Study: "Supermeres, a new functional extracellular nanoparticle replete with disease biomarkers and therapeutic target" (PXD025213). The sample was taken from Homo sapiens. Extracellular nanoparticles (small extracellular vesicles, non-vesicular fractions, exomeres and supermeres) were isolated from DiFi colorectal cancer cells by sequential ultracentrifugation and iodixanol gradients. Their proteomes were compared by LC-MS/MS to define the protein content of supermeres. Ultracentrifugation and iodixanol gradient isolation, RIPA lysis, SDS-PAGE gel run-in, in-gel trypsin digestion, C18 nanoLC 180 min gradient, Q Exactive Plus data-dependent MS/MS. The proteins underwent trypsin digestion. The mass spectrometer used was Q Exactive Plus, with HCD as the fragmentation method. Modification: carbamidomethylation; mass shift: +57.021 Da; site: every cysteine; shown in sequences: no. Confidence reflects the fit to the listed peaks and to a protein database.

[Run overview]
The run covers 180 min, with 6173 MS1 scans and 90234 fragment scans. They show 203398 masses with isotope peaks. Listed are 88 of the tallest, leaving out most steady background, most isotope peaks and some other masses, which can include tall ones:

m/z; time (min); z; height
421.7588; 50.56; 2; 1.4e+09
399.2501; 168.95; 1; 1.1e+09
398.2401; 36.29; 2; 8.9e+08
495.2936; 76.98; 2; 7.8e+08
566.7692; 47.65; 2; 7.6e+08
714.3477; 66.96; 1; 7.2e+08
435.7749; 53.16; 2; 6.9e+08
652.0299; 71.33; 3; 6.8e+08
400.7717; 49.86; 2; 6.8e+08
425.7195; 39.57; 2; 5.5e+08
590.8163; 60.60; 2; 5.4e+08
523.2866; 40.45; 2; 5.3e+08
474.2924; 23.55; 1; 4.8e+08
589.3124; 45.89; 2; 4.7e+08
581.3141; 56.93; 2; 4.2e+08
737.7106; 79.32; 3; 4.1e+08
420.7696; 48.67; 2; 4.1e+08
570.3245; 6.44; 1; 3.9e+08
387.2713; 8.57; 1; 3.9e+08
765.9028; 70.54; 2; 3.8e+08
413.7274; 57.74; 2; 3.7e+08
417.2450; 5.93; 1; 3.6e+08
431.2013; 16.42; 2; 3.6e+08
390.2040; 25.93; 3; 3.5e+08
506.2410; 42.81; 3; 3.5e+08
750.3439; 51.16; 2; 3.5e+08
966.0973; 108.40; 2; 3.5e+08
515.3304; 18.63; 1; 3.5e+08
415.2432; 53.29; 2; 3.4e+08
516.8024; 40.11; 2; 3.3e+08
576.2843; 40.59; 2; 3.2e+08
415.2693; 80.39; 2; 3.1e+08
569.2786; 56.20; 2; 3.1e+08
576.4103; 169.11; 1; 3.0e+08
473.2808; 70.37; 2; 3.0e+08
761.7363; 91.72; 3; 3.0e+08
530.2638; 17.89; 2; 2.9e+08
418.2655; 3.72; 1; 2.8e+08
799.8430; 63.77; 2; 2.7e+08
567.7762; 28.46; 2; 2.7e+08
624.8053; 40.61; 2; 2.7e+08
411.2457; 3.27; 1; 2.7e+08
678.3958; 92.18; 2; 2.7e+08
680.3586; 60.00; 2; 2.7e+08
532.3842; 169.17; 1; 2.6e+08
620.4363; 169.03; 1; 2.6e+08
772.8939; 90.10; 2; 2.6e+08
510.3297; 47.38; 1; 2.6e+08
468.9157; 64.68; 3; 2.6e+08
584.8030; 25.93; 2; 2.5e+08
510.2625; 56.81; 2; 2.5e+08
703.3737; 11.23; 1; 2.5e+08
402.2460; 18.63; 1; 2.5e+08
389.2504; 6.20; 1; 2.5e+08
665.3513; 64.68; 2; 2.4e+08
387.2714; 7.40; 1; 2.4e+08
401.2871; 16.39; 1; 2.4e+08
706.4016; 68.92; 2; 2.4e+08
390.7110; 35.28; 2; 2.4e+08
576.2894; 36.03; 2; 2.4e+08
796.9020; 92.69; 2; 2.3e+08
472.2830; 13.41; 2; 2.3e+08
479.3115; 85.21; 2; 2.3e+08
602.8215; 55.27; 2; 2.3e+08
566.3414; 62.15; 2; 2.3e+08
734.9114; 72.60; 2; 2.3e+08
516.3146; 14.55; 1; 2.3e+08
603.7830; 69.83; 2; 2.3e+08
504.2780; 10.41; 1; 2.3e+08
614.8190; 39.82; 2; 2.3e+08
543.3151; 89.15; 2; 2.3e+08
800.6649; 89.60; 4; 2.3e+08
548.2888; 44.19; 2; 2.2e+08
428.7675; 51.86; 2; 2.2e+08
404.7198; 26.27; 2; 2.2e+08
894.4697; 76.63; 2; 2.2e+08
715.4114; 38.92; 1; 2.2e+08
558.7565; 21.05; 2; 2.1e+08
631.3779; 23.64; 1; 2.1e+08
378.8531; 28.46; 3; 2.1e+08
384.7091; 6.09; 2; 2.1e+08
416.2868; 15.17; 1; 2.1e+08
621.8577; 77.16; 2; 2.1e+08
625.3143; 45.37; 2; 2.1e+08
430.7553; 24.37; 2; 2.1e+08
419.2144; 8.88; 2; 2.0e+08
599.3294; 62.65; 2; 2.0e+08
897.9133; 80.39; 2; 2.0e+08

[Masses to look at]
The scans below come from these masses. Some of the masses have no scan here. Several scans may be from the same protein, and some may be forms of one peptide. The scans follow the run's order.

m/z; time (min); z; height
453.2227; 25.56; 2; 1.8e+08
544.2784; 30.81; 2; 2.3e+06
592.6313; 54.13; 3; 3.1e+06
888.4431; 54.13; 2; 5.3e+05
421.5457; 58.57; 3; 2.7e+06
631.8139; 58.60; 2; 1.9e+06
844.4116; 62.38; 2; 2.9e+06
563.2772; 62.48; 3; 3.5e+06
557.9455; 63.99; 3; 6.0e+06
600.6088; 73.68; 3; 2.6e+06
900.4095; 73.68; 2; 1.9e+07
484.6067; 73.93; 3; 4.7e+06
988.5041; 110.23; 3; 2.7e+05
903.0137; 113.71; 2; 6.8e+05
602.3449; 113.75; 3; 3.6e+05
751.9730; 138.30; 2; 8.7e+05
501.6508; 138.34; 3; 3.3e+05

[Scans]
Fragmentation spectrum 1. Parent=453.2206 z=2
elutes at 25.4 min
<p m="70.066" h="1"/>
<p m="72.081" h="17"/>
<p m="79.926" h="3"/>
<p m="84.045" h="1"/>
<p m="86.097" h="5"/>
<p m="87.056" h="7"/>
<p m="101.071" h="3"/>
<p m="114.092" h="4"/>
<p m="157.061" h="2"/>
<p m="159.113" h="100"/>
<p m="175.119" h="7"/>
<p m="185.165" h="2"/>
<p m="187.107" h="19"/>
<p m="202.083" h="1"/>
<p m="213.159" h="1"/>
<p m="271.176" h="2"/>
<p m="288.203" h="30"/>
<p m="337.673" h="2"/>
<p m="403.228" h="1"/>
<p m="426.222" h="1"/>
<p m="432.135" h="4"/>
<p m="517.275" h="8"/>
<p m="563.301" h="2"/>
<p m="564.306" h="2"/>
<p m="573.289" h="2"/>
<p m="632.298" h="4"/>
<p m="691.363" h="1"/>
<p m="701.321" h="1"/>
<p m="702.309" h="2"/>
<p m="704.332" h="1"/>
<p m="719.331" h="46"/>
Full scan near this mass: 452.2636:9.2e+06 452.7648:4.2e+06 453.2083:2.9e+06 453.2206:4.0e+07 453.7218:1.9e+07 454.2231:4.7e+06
Peptide: SVSDNDIR
Match confidence: firm, 99%
Source protein: Transitional endoplasmic reticulum ATPase (VCP, P55072)
Labelled peaks: Imm-V = 72.081, Imm-L/I = 86.097, Imm-N = 87.056, a2 = 159.113, y1 = 175.119, b2 = 187.107, y2-NH3 = 271.176, y2 = 288.203, y3 = 403.228, internal-SDND = 432.135, y4 = 517.275, y5 = 632.298, y6-H2O = 701.321, y6-NH3 = 702.309, y6 = 719.331

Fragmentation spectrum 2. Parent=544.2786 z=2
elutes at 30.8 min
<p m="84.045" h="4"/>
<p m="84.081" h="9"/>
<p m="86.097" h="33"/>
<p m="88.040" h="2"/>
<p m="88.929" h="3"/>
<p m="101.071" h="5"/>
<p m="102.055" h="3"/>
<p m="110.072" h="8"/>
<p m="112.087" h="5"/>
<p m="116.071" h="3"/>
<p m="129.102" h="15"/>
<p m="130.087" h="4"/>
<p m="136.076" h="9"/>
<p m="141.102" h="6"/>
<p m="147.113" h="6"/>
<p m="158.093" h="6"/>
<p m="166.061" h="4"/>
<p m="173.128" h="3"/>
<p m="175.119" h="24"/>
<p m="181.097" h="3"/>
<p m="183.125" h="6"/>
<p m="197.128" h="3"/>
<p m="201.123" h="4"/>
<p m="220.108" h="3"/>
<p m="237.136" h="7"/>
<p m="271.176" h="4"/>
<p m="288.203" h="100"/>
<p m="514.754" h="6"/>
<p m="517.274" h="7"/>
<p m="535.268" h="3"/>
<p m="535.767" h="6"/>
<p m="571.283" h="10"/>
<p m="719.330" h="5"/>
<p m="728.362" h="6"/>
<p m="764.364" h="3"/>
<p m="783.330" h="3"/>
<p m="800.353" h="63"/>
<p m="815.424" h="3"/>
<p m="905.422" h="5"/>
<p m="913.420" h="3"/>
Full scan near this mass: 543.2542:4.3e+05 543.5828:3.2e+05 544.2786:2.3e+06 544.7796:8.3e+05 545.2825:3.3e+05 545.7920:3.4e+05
Relative to scan 1, the neutral mass is about 182.12 Da heavier. Recurring here: that scan's y1, y2, y4 and y6.
Peptide: (+26)-RSVSDNDIR
Match confidence: good, 85%
Source protein: Transitional endoplasmic reticulum ATPase (VCP, P55072)
Labelled peaks: Imm-L/I = 86.097, Imm-D = 88.040, Imm-R-NH3 = 112.087, y1-NH3 = 158.093, y1 = 175.119, b1 = 183.125, y2-NH3 = 271.176, y2 = 288.203, y4 = 517.274, parent-H2O^2 = 535.268, parent-NH3^2 = 535.767, b5 = 571.283, y6 = 719.330, b7-NH3 = 783.330, b7 = 800.353, y8 = 905.422

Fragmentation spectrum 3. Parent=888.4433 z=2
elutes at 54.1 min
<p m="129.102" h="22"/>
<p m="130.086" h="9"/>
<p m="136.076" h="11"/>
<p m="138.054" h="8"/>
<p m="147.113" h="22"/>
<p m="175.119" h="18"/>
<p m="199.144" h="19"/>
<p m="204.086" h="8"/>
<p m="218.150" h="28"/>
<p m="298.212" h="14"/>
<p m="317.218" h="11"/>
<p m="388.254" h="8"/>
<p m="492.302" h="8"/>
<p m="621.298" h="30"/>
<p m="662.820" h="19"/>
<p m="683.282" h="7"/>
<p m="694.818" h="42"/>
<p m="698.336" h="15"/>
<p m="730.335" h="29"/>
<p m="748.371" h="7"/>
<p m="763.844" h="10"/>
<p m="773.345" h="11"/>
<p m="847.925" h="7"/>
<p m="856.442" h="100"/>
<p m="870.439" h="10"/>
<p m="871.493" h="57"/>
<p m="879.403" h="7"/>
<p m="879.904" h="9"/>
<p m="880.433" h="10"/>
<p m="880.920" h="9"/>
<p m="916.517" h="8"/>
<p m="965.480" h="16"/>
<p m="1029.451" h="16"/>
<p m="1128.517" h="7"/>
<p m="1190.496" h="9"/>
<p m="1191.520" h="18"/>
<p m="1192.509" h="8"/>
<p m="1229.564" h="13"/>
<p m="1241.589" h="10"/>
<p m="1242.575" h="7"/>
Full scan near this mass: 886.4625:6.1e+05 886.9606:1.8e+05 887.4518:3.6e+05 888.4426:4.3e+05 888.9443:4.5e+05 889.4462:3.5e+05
Peptide: RVHVTQEDFEM(ox)AVAK
Match confidence: firm, 99%
Source protein: 26S proteasome regulatory subunit 8 (PSMC5, P62195)
Labelled peaks: y1-H2O = 129.102, y1-NH3 = 130.086, y1 = 147.113, y2 = 218.150, y3 = 317.218, y4 = 388.254, b4 = 492.302, b10^2 = 621.298, b11^2 = 694.818, b12^2 = 730.335, parent-CH4SO^2 = 856.442, b8 = 965.480, b10 = 1241.589

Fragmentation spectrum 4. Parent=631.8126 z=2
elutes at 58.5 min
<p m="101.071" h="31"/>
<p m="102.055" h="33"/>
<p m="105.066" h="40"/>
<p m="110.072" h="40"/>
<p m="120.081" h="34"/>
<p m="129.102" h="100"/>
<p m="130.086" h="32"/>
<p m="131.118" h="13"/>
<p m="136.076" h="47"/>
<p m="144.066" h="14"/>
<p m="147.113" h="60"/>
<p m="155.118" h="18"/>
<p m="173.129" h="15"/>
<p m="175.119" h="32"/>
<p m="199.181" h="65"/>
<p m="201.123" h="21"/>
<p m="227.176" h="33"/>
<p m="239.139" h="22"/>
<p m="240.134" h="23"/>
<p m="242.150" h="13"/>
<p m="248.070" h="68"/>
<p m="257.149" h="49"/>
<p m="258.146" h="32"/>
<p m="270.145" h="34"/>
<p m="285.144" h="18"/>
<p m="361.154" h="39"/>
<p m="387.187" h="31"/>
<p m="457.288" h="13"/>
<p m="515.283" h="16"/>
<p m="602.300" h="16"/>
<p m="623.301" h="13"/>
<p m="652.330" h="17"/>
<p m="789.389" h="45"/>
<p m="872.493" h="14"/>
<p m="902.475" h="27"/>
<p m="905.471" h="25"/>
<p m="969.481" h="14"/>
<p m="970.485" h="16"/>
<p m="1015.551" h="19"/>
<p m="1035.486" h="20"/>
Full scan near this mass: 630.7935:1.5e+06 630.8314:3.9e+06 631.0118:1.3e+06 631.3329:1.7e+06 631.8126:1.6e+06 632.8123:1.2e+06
Peptide: SCLLHQFTEK
Match confidence: firm, 99%
Source protein: Ras-related protein Rab-14 (RAB14, P61106)
Labelled peaks: Imm-Q = 101.071, Imm-E = 102.055, Imm-H = 110.072, Imm-F = 120.081, y1-H2O = 129.102, y1-NH3 = 130.086, y1 = 147.113, b2 = 248.070, y2-H2O = 258.146, b3 = 361.154, parent-NH3^2 = 623.301, y5 = 652.330, y6 = 789.389, y7 = 902.475, y8 = 1015.551

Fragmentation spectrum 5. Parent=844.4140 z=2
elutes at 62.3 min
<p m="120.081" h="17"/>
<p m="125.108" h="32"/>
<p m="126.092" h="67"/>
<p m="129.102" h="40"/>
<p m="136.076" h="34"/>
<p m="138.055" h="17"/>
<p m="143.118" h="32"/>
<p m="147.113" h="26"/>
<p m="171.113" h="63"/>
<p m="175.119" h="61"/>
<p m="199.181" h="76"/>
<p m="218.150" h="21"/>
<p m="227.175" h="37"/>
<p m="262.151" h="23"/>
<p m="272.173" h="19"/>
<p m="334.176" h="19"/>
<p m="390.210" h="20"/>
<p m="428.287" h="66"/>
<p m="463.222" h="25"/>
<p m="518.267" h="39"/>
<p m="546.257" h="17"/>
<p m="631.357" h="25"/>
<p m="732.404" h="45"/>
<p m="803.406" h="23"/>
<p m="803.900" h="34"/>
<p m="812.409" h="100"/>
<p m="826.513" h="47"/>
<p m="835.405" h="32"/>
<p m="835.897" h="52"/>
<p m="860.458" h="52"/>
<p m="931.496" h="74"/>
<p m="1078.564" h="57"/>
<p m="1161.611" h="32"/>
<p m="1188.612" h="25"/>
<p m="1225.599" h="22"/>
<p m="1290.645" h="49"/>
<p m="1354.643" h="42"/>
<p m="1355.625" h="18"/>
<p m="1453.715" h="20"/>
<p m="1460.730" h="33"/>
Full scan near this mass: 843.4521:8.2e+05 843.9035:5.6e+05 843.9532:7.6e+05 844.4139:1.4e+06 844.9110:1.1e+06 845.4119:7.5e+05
Peptide: (ac)-KYEM(ox)FAQTLQQSR
Match confidence: good, 90%
Source protein: Transitional endoplasmic reticulum ATPase (VCP, P55072)
Labelled peaks: Imm-F = 120.081, Imm-Y = 136.076, a1 = 143.118, b1 = 171.113, y1 = 175.119, y2 = 262.151, b2 = 334.176, y3 = 390.210, b3 = 463.222, y4 = 518.267, b4-CH4SO = 546.257, y5 = 631.357, y6 = 732.404, parent-CH4SO^2 = 812.409, parent-H2O^2 = 835.405, parent-NH3^2 = 835.897, y7 = 860.458, y8 = 931.496, y9 = 1078.564, y10 = 1225.599, y11-CH4SO = 1290.645, y11 = 1354.643, y12-CH4SO = 1453.715

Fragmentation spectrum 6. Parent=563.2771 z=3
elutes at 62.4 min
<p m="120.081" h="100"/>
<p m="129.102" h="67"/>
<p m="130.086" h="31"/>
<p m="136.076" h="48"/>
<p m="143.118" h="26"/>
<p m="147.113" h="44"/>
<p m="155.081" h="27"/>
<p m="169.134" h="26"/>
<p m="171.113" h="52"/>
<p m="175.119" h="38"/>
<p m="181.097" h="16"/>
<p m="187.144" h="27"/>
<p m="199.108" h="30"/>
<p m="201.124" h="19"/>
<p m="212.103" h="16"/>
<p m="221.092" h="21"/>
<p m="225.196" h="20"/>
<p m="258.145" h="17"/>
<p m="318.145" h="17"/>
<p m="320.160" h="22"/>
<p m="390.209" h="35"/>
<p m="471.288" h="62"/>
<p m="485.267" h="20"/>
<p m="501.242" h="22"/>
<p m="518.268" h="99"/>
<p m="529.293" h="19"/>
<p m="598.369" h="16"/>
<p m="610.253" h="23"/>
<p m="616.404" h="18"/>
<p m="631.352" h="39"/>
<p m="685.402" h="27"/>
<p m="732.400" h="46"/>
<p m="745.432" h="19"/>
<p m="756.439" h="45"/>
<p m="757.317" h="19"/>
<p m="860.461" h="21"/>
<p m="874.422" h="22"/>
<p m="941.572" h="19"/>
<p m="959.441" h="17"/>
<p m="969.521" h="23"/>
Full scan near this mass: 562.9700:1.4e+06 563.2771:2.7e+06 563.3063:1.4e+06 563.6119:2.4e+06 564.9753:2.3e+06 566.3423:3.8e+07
The same neutral mass as scan 5, in a different charge state and at about the same time. Recurring here: that scan's b1, y1, y3, y4, y5, y6 and y7.
Peptide: (ac)-KYEM(ox)FAQTLQQSR
Match confidence: fair, 80%
Source protein: Transitional endoplasmic reticulum ATPase (VCP, P55072), if the peptide is right
Labelled peaks: Imm-F = 120.081, Imm-Y = 136.076, a1 = 143.118, b1 = 171.113, y1 = 175.119, y3 = 390.209, y4-NH3 = 501.242, y4 = 518.268, b4 = 610.253, y5 = 631.352, y6 = 732.400, b5 = 757.317, y7 = 860.461

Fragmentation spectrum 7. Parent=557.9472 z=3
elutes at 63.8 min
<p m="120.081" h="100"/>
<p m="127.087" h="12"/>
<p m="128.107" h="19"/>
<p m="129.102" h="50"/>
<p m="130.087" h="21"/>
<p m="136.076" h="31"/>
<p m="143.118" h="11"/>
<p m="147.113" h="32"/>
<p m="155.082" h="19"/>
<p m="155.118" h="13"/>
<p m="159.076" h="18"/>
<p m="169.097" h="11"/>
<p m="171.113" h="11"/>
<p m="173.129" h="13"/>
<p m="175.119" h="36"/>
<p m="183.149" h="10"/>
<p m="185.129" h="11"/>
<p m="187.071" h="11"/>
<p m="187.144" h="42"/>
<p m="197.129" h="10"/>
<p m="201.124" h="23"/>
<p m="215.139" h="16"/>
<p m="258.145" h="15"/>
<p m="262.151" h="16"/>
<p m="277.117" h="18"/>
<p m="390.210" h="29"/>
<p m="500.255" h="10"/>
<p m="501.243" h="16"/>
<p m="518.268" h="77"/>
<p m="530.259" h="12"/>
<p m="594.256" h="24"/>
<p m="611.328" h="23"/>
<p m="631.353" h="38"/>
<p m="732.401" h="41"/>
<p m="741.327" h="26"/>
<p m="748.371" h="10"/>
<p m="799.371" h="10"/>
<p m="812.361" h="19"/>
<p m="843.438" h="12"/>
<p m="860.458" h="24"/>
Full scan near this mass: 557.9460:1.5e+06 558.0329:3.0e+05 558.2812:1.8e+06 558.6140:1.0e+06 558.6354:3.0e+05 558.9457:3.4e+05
Compared with scan 5, this peptide measures about 15.99 Da lighter. Shared peaks include that scan's y1, y2, y3, y4, y5, y6 and y7. Shifted by that mass: that scan's b1 to 155.118.
Peptide: (+26)-KYEM(ox)FAQTLQQSR
Match confidence: fair, 80%
Source protein: Transitional endoplasmic reticulum ATPase (VCP, P55072), if the peptide is right
Labelled peaks: Imm-F = 120.081, Imm-Y = 136.076, b1 = 155.118, y1 = 175.119, internal-TL-CO = 187.144, internal-TL-H2O = 197.129, internal-TL = 215.139, y2 = 262.151, y3 = 390.210, y4-H2O = 500.255, y4-NH3 = 501.243, y4 = 518.268, b4-CH4SO = 530.259, b4 = 594.256, y5 = 631.353, y6 = 732.401, b5 = 741.327, b6-CH4SO = 748.371, b6 = 812.361, y7-NH3 = 843.438, y7 = 860.458

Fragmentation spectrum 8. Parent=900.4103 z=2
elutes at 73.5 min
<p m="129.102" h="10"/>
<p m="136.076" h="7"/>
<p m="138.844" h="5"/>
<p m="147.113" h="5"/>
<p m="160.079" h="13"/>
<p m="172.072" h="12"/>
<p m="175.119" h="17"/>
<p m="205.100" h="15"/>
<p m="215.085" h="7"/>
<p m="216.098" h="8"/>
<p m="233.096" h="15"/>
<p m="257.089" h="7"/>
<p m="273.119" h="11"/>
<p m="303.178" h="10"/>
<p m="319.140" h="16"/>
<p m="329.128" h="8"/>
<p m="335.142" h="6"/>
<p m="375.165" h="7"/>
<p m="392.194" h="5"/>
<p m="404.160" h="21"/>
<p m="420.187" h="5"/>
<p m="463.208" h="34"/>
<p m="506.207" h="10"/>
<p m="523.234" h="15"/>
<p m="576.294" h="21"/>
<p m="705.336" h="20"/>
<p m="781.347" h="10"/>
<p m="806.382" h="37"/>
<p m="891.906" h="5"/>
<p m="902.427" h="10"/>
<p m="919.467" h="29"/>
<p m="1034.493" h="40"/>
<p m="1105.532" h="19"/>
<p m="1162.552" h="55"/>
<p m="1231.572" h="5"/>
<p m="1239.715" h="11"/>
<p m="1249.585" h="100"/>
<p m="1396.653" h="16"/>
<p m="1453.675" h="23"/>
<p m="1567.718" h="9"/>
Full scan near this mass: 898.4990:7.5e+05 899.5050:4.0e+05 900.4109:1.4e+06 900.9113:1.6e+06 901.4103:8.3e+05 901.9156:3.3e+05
Peptide: MTNGFSGADLTEICQR
Match confidence: firm, 99%
Source protein: Transitional endoplasmic reticulum ATPase (VCP, P55072)
Labelled peaks: internal-NG = 172.072, y1 = 175.119, a2 = 205.100, b2-H2O = 215.085, internal-TN = 216.098, b2 = 233.096, internal-TNG = 273.119, y2 = 303.178, a3 = 319.140, b3-H2O = 329.128, b4 = 404.160, internal-TNGF = 420.187, y3 = 463.208, y4 = 576.294, y5 = 705.336, y6 = 806.382, y7 = 919.467, y8 = 1034.493, y9 = 1105.532, y10 = 1162.552, y11-H2O = 1231.572, y11 = 1249.585, y12 = 1396.653, y13 = 1453.675, y14 = 1567.718

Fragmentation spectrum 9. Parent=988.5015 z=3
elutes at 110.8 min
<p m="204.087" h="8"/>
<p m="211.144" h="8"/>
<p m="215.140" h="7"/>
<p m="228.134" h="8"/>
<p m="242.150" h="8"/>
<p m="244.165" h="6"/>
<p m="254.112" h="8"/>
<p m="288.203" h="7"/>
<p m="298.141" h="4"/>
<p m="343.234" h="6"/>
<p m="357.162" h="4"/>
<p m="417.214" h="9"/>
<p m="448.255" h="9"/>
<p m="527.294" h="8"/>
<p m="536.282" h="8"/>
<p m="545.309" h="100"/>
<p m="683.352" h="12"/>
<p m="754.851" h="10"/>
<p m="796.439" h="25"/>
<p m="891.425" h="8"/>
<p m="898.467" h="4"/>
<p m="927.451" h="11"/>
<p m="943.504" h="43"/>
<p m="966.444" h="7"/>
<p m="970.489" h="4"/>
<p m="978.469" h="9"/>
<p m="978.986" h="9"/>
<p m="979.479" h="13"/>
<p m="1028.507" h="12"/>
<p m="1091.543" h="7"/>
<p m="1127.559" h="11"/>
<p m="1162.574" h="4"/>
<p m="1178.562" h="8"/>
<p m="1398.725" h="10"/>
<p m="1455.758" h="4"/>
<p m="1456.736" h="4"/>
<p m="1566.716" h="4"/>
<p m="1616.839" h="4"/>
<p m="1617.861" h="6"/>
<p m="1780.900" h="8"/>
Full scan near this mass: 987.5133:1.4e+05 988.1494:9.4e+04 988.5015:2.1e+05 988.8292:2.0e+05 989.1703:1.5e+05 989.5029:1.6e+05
Peptide: HGDLLFLFPSSLAGPSSEM(ox)ETSVPPGFK
Match confidence: good, 90%
Source protein: Nuclear protein localization protein 4 homolog (NPLOC4, Q8TAT6)
Labelled peaks: internal-LAG = 242.150, y4 = 448.255, b5 = 536.282, y5 = 545.309, b6 = 683.352, y14^2 = 754.851, b7 = 796.439, b8 = 943.504, b14 = 1455.758

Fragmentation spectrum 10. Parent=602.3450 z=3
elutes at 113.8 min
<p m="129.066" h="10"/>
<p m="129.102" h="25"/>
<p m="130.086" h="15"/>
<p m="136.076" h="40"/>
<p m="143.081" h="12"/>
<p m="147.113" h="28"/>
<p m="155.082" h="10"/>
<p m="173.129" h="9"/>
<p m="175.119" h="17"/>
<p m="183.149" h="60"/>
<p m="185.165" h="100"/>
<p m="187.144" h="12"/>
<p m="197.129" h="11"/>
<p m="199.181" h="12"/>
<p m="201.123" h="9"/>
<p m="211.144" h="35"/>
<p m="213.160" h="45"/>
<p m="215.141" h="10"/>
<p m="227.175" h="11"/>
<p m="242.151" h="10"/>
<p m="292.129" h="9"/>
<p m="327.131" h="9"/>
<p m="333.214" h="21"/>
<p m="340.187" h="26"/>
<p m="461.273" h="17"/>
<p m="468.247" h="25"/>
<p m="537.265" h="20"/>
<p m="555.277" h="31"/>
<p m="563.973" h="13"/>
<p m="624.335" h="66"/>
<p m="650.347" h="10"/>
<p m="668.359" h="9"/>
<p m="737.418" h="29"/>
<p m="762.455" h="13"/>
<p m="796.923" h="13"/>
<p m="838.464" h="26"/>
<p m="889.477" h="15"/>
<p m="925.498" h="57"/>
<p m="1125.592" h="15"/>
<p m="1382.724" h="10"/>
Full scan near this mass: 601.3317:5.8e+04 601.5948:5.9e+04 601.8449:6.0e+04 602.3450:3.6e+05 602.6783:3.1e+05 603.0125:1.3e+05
Peptide: VLPIEQSLSTLYQSVK
Match confidence: firm, 99%
Source protein: Prominin-1 (PROM1, O43490)
Labelled peaks: y1-H2O = 129.102, y1-NH3 = 130.086, Imm-Y = 136.076, y1 = 147.113, internal-SL-CO = 173.129, internal-LP-CO = 183.149, a2 = 185.165, internal-TL-CO = 187.144, internal-TL-H2O = 197.129, internal-SL = 201.123, internal-LP = 211.144, b2 = 213.160, internal-TL = 215.141, internal-YQ = 292.129, y3 = 333.214, internal-PIE = 340.187, y4 = 461.273, internal-PIEQ = 468.247, internal-PIEQS = 555.277, y5 = 624.335, internal-PIEQSL = 668.359, y6 = 737.418, y14^2 = 796.923, y7 = 838.464, y8 = 925.498, y12 = 1382.724

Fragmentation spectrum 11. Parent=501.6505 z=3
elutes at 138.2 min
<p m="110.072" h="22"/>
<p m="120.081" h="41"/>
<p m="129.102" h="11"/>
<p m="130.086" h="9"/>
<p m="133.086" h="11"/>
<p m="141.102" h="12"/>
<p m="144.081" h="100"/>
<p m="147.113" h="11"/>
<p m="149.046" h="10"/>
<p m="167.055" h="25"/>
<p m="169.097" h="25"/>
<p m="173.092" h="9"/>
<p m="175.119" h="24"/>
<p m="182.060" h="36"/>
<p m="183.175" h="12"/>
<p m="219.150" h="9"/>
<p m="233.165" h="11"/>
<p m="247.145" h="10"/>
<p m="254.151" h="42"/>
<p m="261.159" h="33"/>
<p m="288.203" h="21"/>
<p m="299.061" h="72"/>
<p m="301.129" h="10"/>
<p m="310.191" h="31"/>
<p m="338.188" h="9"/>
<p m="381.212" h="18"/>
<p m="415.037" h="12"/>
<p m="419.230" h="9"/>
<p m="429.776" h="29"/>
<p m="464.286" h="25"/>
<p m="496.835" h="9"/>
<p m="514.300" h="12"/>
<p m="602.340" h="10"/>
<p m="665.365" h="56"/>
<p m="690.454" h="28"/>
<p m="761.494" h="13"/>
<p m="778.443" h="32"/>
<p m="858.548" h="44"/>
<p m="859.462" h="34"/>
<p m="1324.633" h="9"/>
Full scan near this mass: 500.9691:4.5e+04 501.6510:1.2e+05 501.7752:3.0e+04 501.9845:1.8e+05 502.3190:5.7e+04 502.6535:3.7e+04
Peptide: ATVFLLPALIFAVK
Match confidence: firm, 99%
Source protein: Prominin-1 (PROM1, O43490)
Labelled peaks: Imm-F = 120.081, y1-H2O = 129.102, y1-NH3 = 130.086, y1 = 147.113, b2 = 173.092, b3-H2O = 254.151, b4 = 419.230, y8^2 = 429.776, y4 = 464.286, b5-H2O = 514.300, y6 = 690.454, y7 = 761.494, y8 = 858.548

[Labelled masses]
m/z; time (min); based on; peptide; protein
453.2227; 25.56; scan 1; SVSDNDIR; VCP
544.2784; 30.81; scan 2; (+26)-RSVSDNDIR; VCP
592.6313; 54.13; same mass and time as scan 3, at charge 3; RVHVTQEDFEM(ox)AVAK; PSMC5
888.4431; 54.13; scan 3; RVHVTQEDFEM(ox)AVAK; PSMC5
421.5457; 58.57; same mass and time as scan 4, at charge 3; SCLLHQFTEK; RAB14
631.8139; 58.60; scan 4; SCLLHQFTEK; RAB14
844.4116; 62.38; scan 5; (ac)-KYEM(ox)FAQTLQQSR; VCP
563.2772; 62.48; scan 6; (ac)-KYEM(ox)FAQTLQQSR (uncertain); VCP, if the peptide is right
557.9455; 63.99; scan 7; (+26)-KYEM(ox)FAQTLQQSR (uncertain); VCP, if the peptide is right
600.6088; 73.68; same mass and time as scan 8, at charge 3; MTNGFSGADLTEICQR; VCP
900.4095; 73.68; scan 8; MTNGFSGADLTEICQR; VCP
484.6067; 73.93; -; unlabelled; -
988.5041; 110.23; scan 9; HGDLLFLFPSSLAGPSSEM(ox)ETSVPPGFK; NPLOC4
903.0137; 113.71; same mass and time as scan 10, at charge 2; VLPIEQSLSTLYQSVK; PROM1
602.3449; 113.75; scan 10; VLPIEQSLSTLYQSVK; PROM1
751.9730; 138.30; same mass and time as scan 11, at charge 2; ATVFLLPALIFAVK; PROM1
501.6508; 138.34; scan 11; ATVFLLPALIFAVK; PROM1

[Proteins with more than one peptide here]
- Scans 1, 2, 5 and 8: 4 peptides of Transitional endoplasmic reticulum ATPase (VCP, P55072). These scans cover residues 678-693 and 745-766 of its 806 residues. Scans 6 and 7 may belong here too.
- Scans 10 and 11: 2 peptides of Prominin-1 (PROM1, O43490). These scans cover residues 685-700 and 801-814 of its 865 residues.